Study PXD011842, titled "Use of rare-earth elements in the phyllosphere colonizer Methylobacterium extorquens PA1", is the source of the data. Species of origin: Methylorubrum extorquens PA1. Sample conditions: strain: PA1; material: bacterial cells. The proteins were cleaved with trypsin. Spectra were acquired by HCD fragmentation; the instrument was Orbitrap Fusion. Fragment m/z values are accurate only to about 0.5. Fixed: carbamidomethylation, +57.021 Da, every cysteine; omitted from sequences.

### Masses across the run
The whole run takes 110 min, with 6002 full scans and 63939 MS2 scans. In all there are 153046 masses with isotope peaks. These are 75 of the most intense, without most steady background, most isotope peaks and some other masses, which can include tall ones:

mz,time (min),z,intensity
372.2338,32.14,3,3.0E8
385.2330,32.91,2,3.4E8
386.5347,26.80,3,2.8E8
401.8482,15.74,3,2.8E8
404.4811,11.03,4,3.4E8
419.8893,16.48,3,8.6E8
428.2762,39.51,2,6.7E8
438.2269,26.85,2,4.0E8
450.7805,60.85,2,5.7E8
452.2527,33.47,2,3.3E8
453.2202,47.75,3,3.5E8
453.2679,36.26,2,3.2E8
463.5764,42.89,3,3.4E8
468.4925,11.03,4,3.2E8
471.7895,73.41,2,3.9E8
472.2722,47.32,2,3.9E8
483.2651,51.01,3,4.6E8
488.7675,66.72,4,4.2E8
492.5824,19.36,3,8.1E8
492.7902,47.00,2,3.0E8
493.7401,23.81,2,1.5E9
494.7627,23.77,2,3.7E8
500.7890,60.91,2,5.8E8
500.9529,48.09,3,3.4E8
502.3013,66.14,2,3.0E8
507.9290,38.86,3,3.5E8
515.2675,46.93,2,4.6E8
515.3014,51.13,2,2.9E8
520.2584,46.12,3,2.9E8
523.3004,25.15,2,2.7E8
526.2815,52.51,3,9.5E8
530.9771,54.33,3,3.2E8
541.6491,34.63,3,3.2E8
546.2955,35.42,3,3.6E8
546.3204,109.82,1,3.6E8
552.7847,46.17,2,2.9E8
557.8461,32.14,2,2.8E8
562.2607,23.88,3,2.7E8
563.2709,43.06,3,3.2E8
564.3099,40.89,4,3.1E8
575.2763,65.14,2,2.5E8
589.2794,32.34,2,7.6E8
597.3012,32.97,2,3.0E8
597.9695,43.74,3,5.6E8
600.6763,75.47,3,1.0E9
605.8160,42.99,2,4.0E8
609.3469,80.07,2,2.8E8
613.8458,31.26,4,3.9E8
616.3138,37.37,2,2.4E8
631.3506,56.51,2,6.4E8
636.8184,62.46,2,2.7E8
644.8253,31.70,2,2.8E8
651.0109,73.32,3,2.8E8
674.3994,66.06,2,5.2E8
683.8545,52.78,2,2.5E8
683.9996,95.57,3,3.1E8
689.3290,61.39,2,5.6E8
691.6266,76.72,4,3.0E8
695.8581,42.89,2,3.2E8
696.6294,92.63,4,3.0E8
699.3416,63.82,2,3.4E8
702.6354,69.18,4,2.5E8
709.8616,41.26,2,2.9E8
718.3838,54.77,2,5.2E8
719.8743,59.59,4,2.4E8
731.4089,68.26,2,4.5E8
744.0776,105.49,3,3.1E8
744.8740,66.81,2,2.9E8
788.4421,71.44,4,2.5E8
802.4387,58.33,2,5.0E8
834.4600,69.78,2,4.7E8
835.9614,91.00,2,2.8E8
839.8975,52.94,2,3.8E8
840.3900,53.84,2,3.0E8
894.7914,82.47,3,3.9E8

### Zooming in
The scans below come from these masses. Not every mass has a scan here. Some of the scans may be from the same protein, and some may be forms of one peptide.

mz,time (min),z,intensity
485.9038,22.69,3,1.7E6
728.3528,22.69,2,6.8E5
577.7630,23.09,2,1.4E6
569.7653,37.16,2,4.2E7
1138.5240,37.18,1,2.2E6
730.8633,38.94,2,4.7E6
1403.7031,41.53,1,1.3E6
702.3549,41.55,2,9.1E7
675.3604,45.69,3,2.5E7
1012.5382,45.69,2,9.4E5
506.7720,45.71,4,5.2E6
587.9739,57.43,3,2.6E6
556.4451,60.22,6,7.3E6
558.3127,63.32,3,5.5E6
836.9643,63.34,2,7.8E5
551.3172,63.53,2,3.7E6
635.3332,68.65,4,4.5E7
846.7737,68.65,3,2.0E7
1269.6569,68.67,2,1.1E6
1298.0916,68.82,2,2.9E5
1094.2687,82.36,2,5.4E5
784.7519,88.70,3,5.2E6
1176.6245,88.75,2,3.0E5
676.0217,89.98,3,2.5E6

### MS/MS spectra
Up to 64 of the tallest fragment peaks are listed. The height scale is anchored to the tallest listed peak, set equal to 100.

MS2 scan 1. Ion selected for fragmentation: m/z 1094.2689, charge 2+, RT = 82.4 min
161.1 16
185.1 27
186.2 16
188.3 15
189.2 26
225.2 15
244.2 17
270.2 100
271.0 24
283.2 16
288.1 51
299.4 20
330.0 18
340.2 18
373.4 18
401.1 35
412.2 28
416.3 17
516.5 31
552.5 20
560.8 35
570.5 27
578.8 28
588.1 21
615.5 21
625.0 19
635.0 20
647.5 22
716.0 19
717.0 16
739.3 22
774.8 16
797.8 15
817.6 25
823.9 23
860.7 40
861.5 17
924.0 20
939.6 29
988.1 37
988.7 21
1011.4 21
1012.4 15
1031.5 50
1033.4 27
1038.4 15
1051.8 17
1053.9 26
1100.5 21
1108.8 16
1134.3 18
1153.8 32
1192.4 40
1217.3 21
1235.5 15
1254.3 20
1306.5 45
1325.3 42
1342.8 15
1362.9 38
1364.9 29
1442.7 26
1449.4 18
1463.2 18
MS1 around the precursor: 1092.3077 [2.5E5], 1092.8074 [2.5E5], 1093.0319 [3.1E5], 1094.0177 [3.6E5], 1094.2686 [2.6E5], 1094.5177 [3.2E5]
Putative peptide: unidentified

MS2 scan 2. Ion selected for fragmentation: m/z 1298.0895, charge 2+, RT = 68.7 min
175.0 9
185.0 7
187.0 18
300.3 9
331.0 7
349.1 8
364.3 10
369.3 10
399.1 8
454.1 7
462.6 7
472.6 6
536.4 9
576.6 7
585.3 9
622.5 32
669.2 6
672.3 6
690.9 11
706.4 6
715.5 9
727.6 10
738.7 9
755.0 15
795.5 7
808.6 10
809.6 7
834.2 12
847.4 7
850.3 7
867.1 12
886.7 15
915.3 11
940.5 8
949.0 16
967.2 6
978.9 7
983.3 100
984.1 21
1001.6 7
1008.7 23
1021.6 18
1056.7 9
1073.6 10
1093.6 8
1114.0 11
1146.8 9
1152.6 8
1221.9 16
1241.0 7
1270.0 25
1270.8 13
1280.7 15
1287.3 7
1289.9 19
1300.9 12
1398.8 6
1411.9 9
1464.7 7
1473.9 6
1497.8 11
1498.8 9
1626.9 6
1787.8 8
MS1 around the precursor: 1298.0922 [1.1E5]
Putative peptide: none found

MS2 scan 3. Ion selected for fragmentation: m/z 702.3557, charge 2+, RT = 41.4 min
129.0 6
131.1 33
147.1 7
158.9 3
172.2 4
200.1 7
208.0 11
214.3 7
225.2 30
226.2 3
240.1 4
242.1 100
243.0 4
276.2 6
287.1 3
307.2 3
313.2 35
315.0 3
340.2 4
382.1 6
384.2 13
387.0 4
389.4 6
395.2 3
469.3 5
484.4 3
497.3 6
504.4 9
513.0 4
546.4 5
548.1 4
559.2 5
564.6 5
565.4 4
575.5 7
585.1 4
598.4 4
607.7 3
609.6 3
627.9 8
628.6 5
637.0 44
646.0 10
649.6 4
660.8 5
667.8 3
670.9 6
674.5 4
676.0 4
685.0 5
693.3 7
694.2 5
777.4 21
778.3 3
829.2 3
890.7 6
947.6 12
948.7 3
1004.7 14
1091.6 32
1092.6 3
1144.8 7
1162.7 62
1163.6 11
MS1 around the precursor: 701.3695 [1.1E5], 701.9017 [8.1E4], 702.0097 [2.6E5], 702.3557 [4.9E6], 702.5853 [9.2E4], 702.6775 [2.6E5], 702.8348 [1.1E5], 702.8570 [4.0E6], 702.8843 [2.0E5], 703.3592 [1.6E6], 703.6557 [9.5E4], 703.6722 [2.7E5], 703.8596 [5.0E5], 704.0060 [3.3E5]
Putative peptide: IQASGGLSDADIEK
Reliability: 0.99
Protein: Chaperone protein DnaK (dnaK, A9W6R7, Methylorubrum extorquens)
Annotated peaks: y1 147.1 | a2 214.3 | b2-NH3 225.2 | b2 242.1 | y2 276.2 | b3 313.2 | y3 389.4 | b6-NH3 497.3 | y4 504.4 | y11²⁺ 546.4 | y5 575.5 | y13-H2O²⁺ 637.0 | y13²⁺ 646.0 | y7 777.4 | y7 13C 778.3 | y9 947.6 | y9 13C 948.7 | y10 1004.7 | y11 1091.6 | y11 13C 1092.6 | y12-H2O 1144.8 | y12 1162.7 | y12 13C 1163.6

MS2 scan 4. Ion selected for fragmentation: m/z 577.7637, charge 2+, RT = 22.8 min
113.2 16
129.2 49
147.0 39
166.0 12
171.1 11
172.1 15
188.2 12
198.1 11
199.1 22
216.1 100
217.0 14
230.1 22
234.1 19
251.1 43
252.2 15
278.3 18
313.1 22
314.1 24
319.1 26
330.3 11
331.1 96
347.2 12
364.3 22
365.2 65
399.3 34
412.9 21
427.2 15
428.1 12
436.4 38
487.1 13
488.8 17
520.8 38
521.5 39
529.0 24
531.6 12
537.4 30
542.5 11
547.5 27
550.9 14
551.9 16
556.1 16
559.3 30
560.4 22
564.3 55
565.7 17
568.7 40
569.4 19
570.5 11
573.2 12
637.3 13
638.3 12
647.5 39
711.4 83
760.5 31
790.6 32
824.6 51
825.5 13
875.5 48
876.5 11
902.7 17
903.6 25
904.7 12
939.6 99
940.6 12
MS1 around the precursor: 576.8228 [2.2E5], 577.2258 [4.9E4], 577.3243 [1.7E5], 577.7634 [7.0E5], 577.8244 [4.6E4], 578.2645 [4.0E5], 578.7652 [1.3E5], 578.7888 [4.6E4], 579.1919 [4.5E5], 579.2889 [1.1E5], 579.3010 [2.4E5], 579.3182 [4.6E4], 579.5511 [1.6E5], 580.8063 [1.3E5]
Putative peptide: TNDLM(+15.99)QASMK
Reliability: 0.99
Protein: Chaperone protein DnaK (dnaK, A9W6R7, Methylorubrum extorquens)
Annotated peaks: y1-H2O 129.2 | y1 147.0 | a2 188.2 | b2-H2O 198.1 | b2-NH3 199.1 | b2 216.1 | y2 278.3 | b3-H2O 313.1 | b3-NH3 314.1 | b3 331.1 | y3-H2O or y6-H2O²⁺ 347.2 | y3 365.2 | y7²⁺ 412.9 | b4-NH3 427.2 | y4 436.4 | y5 564.3 | precursor-H2O²⁺ 568.7 | b5-H2O 573.2 | y6 711.4 | b7 790.6 | y7 824.6 | y7 13C 825.5 | y8 939.6 | y8 13C 940.6

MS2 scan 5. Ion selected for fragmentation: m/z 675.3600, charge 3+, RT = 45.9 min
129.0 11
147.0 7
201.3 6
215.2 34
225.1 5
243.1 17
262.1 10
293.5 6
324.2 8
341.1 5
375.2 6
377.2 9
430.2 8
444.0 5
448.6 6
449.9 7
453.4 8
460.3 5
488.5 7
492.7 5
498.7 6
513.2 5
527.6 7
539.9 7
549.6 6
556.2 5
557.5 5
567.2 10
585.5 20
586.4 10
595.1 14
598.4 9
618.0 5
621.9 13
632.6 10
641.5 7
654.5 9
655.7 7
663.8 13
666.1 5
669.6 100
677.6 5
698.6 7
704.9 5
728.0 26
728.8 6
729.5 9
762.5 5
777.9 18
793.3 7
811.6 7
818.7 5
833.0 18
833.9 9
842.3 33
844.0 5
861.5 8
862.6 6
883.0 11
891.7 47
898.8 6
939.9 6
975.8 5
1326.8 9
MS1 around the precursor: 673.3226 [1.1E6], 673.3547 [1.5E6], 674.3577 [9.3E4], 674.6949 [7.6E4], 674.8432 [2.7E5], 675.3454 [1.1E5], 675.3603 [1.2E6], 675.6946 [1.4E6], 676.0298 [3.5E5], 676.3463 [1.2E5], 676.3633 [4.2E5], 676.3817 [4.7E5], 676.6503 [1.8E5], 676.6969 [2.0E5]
Putative peptide: ELVEVKNQGESLIHATEK
Reliability: 0.99
Protein: Chaperone protein DnaK (dnaK, A9W6R7, Methylorubrum extorquens)
Annotated peaks: y1 147.0 | a2 215.2 | b2 243.1 | y5²⁺ 293.5 | b3-H2O 324.2 | y3 377.2 | y4-H2O 430.2 | y8²⁺ 449.9 | b4-H2O 453.4 | y5 585.5 | y5 13C 586.4 | y16³⁺ 595.1 | y17³⁺ 632.6 | y12²⁺ or b12²⁺ 663.8 | precursor-H2O³⁺ 669.6 | y13²⁺ 728.0 | y14²⁺ 777.9 | y7 811.6 | y15-H2O²⁺ 833.0 | y15²⁺ 842.3 | y16²⁺ 891.7 | y8 898.8 | y12 or b12 1326.8

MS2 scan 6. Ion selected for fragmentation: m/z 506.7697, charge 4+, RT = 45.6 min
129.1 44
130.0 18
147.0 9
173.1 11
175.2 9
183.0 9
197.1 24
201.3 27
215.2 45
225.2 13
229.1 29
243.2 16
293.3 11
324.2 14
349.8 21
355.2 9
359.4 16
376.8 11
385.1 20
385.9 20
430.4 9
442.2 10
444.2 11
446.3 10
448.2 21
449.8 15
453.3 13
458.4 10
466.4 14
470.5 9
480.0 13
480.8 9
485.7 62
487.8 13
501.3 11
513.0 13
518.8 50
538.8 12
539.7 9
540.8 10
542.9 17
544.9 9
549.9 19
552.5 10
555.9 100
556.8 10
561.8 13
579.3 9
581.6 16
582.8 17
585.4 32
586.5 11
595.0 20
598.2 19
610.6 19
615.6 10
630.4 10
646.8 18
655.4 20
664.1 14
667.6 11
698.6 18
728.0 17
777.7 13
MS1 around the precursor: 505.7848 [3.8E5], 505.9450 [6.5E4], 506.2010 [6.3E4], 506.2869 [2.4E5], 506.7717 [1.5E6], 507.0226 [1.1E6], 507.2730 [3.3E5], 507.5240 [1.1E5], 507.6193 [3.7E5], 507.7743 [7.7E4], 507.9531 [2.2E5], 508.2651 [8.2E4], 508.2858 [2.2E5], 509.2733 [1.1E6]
Same neutral mass as scan 5, at another charge and at about the same time. The peaks in common include that scan's b2, y5, y13²⁺ and y14²⁺.
Putative peptide: ELVEVKNQGESLIHATEK
Reliability: 0.90
Protein: Chaperone protein DnaK (dnaK, A9W6R7, Methylorubrum extorquens)
Annotated peaks: y1-H2O 129.1 | a2 215.2 | b2 243.2 | y4 448.2 | b4-H2O 453.3 | y13³⁺ 485.7 | y14³⁺ 518.8 | y10²⁺ 542.9 | y5 585.4 | y5 13C 586.5 | y12²⁺ or b12²⁺ 664.1 | y6 or b6 698.6 | y13²⁺ 728.0 | y14²⁺ 777.7

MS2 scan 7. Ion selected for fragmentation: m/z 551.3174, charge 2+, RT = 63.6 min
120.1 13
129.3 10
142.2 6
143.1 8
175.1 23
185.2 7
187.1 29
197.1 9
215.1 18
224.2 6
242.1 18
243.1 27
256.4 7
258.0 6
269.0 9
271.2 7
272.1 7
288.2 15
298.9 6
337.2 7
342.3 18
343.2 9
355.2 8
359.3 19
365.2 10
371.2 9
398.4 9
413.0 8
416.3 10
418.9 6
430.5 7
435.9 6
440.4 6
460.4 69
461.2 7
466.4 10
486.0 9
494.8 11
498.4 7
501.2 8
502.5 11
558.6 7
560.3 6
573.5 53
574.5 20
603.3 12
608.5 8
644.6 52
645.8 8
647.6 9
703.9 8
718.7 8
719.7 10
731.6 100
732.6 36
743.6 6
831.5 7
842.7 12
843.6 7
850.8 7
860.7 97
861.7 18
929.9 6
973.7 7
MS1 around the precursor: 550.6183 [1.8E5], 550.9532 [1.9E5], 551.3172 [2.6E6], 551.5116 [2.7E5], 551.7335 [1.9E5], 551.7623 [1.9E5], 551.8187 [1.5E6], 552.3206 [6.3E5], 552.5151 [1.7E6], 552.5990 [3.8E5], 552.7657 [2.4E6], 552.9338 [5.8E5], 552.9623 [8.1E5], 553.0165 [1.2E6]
Putative peptide: GAIESAITALR
Reliability: 0.99
Protein: Chaperone protein DnaK (dnaK, A9W6R7, Methylorubrum extorquens)
Annotated peaks: b2 129.3 | y1 175.1 | b3-H2O 224.2 | b3 242.1 | y2-NH3 271.2 | y2 288.2 | y3-NH3 342.3 | y3 359.3 | b4 371.2 | b5-H2O 440.4 | y4 460.4 | y4 13C 461.2 | y5 573.5 | y5 13C 574.5 | y6 644.6 | y7 731.6 | y7 13C 732.6 | b8 743.6 | y8 860.7 | y8 13C 861.7 | y9 973.7

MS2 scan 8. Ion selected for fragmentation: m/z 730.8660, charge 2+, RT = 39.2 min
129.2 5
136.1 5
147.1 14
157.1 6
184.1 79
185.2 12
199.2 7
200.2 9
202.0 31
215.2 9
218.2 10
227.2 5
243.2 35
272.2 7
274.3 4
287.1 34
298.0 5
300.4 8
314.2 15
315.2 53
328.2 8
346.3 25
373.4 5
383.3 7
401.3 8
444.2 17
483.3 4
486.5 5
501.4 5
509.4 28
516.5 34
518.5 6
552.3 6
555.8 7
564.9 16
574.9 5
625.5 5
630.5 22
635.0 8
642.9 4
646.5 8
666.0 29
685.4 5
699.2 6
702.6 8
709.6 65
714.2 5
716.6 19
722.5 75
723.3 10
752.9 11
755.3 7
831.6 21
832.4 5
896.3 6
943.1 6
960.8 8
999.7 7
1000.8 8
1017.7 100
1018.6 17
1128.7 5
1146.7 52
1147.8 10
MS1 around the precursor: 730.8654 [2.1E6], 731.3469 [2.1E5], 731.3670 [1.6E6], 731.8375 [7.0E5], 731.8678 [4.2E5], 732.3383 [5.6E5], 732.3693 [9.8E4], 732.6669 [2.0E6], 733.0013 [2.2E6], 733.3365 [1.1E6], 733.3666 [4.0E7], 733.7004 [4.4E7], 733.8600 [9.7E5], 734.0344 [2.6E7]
Putative peptide: (+43.01)-SALEGEDAEGIKAK
Reliability: 0.90
Protein: Chaperone protein DnaK (dnaK, A9W6R7, Methylorubrum extorquens)
Annotated peaks: y1-H2O 129.2 | y1 147.1 | b2-H2O 184.1 | y2-H2O 200.2 | b2 202.0 | y2 218.2 | a3 287.1 | b3 315.2 | y3-H2O 328.2 | y3 346.3 | b4 444.2 | b5-H2O 483.3 | b5 501.4 | y10²⁺ 509.4 | y5 516.5 | y11-H2O²⁺ 564.9 | b6 or y12²⁺ 630.5 | y13²⁺ 666.0 | y7 716.6 | y8 831.6 | y8 13C 832.4 | y10-H2O 999.7 | y10 1017.7 | y10 13C 1018.6 | y11-H2O 1128.7 | y11 1146.7 | y11 13C 1147.8

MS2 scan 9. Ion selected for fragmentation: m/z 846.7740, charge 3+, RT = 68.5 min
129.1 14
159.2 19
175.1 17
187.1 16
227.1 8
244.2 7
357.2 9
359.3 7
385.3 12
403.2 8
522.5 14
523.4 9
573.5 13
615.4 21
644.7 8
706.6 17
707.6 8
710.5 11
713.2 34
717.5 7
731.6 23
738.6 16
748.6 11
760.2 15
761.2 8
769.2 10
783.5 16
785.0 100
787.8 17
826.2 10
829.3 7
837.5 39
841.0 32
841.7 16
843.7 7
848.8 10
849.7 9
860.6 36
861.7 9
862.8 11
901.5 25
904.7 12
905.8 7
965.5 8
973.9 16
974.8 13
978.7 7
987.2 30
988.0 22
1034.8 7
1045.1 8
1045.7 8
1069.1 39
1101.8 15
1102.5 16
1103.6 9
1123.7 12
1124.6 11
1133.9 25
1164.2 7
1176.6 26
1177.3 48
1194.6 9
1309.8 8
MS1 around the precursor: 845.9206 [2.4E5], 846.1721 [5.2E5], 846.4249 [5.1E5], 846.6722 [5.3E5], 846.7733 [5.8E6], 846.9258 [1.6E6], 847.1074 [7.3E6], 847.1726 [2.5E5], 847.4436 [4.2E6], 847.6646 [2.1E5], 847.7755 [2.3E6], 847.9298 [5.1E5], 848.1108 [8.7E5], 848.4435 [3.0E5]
Relative to scan 7, this peptide measures about 1436.68 Da heavier. Recurring here: that scan's y1, y3, y5, y6, y7, y8 and y9.
Putative peptide: SVSEYGDKVSAADKGAIESAITALR
Reliability: 0.99
Protein: Chaperone protein DnaK (dnaK, A9W6R7, Methylorubrum extorquens)
Annotated peaks: a2 159.2 | y1 175.1 | b2 187.1 | y3 359.3 | b4-H2O 385.3 | b4 403.2 | y5 573.5 | y12²⁺ 615.4 | y6 644.7 | b14-H2O²⁺ or a7 710.5 | y7 731.6 | b7 738.6 | b16²⁺ 783.5 | y23³⁺ 785.0 | y16²⁺ 787.8 | precursor-H2O³⁺ 841.0 | y8-NH3 843.7 | y8 860.6 | y8 13C 861.7 | y18²⁺ 901.5 | b18²⁺ 904.7 | b9 965.5 | y9 973.9 | y20²⁺ 987.2 | y11 1101.8 | b11 1123.7 | y23²⁺ or b12-H2O 1176.6 | b12 1194.6 | b13 1309.8

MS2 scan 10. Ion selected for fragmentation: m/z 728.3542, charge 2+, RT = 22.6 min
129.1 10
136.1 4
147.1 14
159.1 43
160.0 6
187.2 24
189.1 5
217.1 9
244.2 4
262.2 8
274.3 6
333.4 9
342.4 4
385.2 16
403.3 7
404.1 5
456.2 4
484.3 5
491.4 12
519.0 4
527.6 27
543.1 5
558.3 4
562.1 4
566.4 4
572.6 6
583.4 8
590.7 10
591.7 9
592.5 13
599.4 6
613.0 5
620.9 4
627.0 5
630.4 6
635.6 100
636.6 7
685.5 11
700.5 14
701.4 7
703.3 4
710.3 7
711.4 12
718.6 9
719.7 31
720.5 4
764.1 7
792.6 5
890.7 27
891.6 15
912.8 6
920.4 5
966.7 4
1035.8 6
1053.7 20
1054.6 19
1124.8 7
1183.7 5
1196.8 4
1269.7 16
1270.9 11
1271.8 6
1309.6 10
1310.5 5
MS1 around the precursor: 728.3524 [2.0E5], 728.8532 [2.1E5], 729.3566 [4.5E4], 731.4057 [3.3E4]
Relative to scan 9, this peptide measures about 1082.61 Da lighter. Shared peaks include scan 9's b2, b4 and b13.
Putative peptide: SVSEYGDKVSAADK
Reliability: 0.99
Protein: Chaperone protein DnaK (dnaK, A9W6R7, Methylorubrum extorquens)
Annotated peaks: immonium Y 136.1 | y1 147.1 | a2 159.1 | b2 187.2 | y2-H2O 244.2 | y2 262.2 | b3 274.3 | y3 333.4 | b4-H2O 385.2 | b4 403.3 | y5 491.4 | y10²⁺ 527.6 | b5 566.4 | y6-H2O 572.6 | y6 590.7 | y12²⁺ 635.6 | y7-H2O 700.5 | y7-H2O 13C 701.4 | y7 718.6 | precursor-H2O²⁺ 719.7 | y9 890.7 | y9 13C 891.6 | y10 1053.7 | y12 1269.7 | b13 1309.6 | b13 13C 1310.5

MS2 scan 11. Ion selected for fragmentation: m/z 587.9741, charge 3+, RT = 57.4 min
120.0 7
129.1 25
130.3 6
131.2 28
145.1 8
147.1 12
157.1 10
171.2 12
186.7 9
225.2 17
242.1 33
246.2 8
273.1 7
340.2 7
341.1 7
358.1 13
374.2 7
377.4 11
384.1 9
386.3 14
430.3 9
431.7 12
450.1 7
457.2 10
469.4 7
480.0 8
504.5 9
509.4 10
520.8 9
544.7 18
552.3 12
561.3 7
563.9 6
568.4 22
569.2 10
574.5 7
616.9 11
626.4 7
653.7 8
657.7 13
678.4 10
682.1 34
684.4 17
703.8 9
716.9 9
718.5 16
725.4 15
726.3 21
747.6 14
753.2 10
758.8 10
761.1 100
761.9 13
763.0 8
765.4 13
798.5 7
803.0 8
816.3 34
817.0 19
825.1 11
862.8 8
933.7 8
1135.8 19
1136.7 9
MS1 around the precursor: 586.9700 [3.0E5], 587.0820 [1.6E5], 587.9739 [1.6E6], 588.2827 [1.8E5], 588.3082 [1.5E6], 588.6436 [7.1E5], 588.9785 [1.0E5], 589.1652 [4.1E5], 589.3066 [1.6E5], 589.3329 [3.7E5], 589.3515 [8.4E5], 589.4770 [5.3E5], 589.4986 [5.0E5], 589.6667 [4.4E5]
Relative to scan 3, this peptide measures about 358.20 Da heavier. Recurring here: scan 3's b2 and y1. Shifted by that mass, divided by the ion's charge: that scan's y3 to 747.6 (y6 here), y5 to 933.7 (y8 here), y7 to 1135.8 (y10 here), y11²⁺ to 725.4 (y14²⁺ here), y13²⁺ to 825.1 (y16²⁺ here).
Putative peptide: IQASGGLSDADIEKMVK
Reliability: 0.99
Protein: Chaperone protein DnaK (dnaK, A9W6R7, Methylorubrum extorquens)
Annotated peaks: y1-H2O 129.1 | y1 147.1 | b2-NH3 225.2 | b2 242.1 | y2 246.2 | b8²⁺ 358.1 | y6²⁺ 374.2 | y3 377.4 | b5 457.2 | y10²⁺ 568.4 | y12²⁺ 653.7 | y13²⁺ 682.1 | b14-H2O²⁺ 684.4 | y14²⁺ 725.4 | y6 747.6 | b15²⁺ 758.8 | y15²⁺ 761.1 | y16-H2O²⁺ or y16-NH3²⁺ 816.3 | y16²⁺ 825.1 | y8 933.7 | y10 1135.8 | y10 13C 1136.7

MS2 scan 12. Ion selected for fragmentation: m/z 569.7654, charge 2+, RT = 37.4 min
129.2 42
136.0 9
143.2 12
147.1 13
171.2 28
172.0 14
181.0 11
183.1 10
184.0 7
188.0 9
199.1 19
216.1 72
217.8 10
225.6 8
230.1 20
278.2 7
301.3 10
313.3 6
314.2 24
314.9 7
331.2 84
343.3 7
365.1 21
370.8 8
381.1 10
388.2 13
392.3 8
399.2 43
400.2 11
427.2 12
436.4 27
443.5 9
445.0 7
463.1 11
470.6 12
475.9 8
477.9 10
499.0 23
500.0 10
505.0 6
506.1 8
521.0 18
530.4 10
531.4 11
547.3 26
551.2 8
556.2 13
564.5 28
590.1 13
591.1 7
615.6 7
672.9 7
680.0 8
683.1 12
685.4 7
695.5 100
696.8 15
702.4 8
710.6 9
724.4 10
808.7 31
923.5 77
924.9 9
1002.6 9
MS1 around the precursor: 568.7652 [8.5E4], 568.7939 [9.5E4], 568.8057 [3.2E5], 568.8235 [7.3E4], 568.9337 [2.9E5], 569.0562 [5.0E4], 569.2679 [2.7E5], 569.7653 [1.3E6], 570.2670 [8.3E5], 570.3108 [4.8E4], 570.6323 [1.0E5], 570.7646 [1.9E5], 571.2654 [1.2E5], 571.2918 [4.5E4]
Relative to scan 4, this peptide measures about 16.00 Da lighter. The peaks in common include that scan's b2, b3, y1, y2, y3, y4 and y5. Shifted by that mass: that scan's y6 to 695.5, y7 to 808.7, y8 to 923.5.
Putative peptide: TNDLMQASMK
Reliability: 0.99
Protein: Chaperone protein DnaK (dnaK, A9W6R7, Methylorubrum extorquens)
Annotated peaks: y1-H2O 129.2 | y1 147.1 | a2 188.0 | b2-NH3 199.1 | b2 216.1 | y2 278.2 | b3-H2O 313.3 | b3-NH3 314.2 | b3 331.2 | y3 365.1 | b4-NH3 427.2 | y4 436.4 | y5-NH3 or a5 547.3 | y5 564.5 | b6-H2O 685.4 | y6 695.5 | y7 808.7 | y8 923.5

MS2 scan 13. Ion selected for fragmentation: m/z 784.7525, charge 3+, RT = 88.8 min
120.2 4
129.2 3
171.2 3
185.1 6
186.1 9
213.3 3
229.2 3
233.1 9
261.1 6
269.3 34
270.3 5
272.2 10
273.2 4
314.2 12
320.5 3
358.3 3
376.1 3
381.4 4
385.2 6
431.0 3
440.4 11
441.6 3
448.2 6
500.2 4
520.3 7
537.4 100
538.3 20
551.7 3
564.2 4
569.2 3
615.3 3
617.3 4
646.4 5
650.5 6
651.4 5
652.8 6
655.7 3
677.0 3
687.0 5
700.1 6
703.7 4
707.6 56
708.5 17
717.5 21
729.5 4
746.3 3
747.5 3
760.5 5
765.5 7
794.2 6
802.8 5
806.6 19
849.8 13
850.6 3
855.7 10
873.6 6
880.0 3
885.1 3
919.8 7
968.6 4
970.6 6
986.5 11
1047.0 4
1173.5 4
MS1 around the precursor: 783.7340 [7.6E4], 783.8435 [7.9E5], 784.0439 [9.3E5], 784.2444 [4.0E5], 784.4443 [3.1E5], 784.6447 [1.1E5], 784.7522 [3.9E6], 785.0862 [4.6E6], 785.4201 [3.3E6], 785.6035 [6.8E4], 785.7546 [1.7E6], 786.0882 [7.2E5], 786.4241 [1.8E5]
Putative peptide: EMAADNKLLGQFDLVGIPPAPR
Reliability: 0.99
Protein: Chaperone protein DnaK (dnaK, A9W6R7, Methylorubrum extorquens)
Annotated peaks: immonium F 120.2 | a2 233.1 | b2 261.1 | y5²⁺ 269.3 | y2 272.2 | b3-H2O 314.2 | b4-H2O 385.2 | y4 440.4 | b5-H2O 500.2 | y5 537.4 | y5 13C 538.3 | b6-NH3 615.3 | y6 650.5 | y12²⁺ 655.7 | y7 707.6 | y7 13C 708.5 | b13²⁺ 717.5 | b7 760.5 | y8 806.6 | b8-H2O 855.7 | b8 873.6 | y9 919.8 | b9-H2O 968.6 | b9 986.5

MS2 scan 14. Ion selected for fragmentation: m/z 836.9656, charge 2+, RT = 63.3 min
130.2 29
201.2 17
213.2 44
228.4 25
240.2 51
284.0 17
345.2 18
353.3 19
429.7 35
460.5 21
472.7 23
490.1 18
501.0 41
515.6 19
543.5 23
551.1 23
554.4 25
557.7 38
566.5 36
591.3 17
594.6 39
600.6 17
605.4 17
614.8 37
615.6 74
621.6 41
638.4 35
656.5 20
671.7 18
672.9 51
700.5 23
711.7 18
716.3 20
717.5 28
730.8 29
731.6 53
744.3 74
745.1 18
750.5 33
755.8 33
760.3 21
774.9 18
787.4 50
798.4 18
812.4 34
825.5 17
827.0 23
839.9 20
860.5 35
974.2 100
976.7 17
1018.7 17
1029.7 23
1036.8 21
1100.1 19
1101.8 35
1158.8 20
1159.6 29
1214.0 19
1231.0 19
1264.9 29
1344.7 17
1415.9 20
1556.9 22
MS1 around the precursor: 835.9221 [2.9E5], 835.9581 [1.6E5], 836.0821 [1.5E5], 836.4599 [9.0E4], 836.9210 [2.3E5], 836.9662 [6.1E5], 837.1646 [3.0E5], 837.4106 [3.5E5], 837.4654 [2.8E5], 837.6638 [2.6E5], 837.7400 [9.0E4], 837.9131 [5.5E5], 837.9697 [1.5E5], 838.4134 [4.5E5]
Compared with scan 7, this peptide measures about 571.30 Da heavier. Recurring here: that scan's y4, y7 and y8. Moved by the same mass: that scan's b2 to 700.5 (b8 here).
Putative peptide: VSAADKGAIESAITALR
Reliability: 0.99
Protein: Chaperone protein DnaK (dnaK, A9W6R7, Methylorubrum extorquens)
Annotated peaks: b3-H2O 240.2 | y4 460.5 | b11²⁺ 515.6 | b6-H2O 554.4 | y12²⁺ 615.6 | y13²⁺ 672.9 | b8 700.5 | y7 731.6 | y15²⁺ 744.3 | y16²⁺ 787.4 | y8 860.5 | b11 1029.7 | y11 1101.8 | y13 1344.7 | y14 1415.9 | y16-NH3 1556.9

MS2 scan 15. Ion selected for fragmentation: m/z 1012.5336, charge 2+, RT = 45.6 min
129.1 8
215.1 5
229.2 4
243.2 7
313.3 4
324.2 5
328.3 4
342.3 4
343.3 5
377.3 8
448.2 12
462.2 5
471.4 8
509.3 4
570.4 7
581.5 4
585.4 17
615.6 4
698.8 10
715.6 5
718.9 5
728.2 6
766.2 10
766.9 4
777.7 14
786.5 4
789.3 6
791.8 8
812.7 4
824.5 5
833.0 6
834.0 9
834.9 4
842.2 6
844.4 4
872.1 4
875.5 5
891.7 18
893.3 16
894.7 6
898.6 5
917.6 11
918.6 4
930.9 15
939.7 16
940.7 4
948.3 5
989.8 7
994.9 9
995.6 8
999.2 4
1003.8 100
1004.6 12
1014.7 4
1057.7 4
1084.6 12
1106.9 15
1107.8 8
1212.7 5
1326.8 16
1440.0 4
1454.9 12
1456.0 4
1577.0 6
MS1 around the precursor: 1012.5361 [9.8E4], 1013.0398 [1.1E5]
Same neutral mass as scan 6, at another charge and at about the same time. Recurring here: that scan's b2, y4, y5, y13²⁺ and y14²⁺.
Putative peptide: ELVEVKNQGESLIHATEK
Reliability: 0.99
Protein: Chaperone protein DnaK (dnaK, A9W6R7, Methylorubrum extorquens)
Annotated peaks: y1-H2O 129.1 | b2 243.2 | b3-H2O 324.2 | b3 342.3 | y3 377.3 | y4 448.2 | b4 471.4 | b5 570.4 | y5 585.4 | y13²⁺ 728.2 | y14²⁺ 777.7 | b7 812.7 | y15²⁺ 842.2 | y16²⁺ 891.7 | y8 898.6 | y17²⁺ 948.3 | precursor-H2O²⁺ 1003.8 | y10 1084.6 | y11 1212.7 | b12 or y12 1326.8 | b13 1440.0 | y13 1454.9 | y13 13C 1456.0 | b14 1577.0

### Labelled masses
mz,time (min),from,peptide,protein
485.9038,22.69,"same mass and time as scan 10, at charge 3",SVSEYGDKVSAADK,dnaK
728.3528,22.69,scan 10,SVSEYGDKVSAADK,dnaK
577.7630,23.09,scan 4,TNDLM(+15.99)QASMK,dnaK
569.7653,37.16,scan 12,TNDLMQASMK,dnaK
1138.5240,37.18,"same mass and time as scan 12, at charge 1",TNDLMQASMK,dnaK
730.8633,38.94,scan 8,(+43.01)-SALEGEDAEGIKAK,dnaK
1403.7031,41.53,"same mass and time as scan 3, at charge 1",IQASGGLSDADIEK,dnaK
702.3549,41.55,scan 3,IQASGGLSDADIEK,dnaK
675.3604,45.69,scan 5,ELVEVKNQGESLIHATEK,dnaK
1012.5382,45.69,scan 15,ELVEVKNQGESLIHATEK,dnaK
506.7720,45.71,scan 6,ELVEVKNQGESLIHATEK,dnaK
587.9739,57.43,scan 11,IQASGGLSDADIEKMVK,dnaK
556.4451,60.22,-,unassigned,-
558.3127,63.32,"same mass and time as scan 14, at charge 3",VSAADKGAIESAITALR,dnaK
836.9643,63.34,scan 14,VSAADKGAIESAITALR,dnaK
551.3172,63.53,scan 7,GAIESAITALR,dnaK
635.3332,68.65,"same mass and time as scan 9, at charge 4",SVSEYGDKVSAADKGAIESAITALR,dnaK
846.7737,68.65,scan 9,SVSEYGDKVSAADKGAIESAITALR,dnaK
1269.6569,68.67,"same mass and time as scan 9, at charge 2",SVSEYGDKVSAADKGAIESAITALR,dnaK
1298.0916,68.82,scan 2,unassigned,-
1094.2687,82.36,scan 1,unassigned,-
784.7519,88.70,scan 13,EMAADNKLLGQFDLVGIPPAPR,dnaK
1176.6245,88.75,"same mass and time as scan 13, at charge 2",EMAADNKLLGQFDLVGIPPAPR,dnaK
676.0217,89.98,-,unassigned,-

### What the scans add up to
- Scans 3, 4, 5, 6, 7, 8, 9, 10, 11, 12, 13, 14 and 15: 10 peptides of Chaperone protein DnaK (dnaK, A9W6R7, Methylorubrum extorquens). These scans cover residues 441-462, 496-512 and 526-592 of its 639 residues.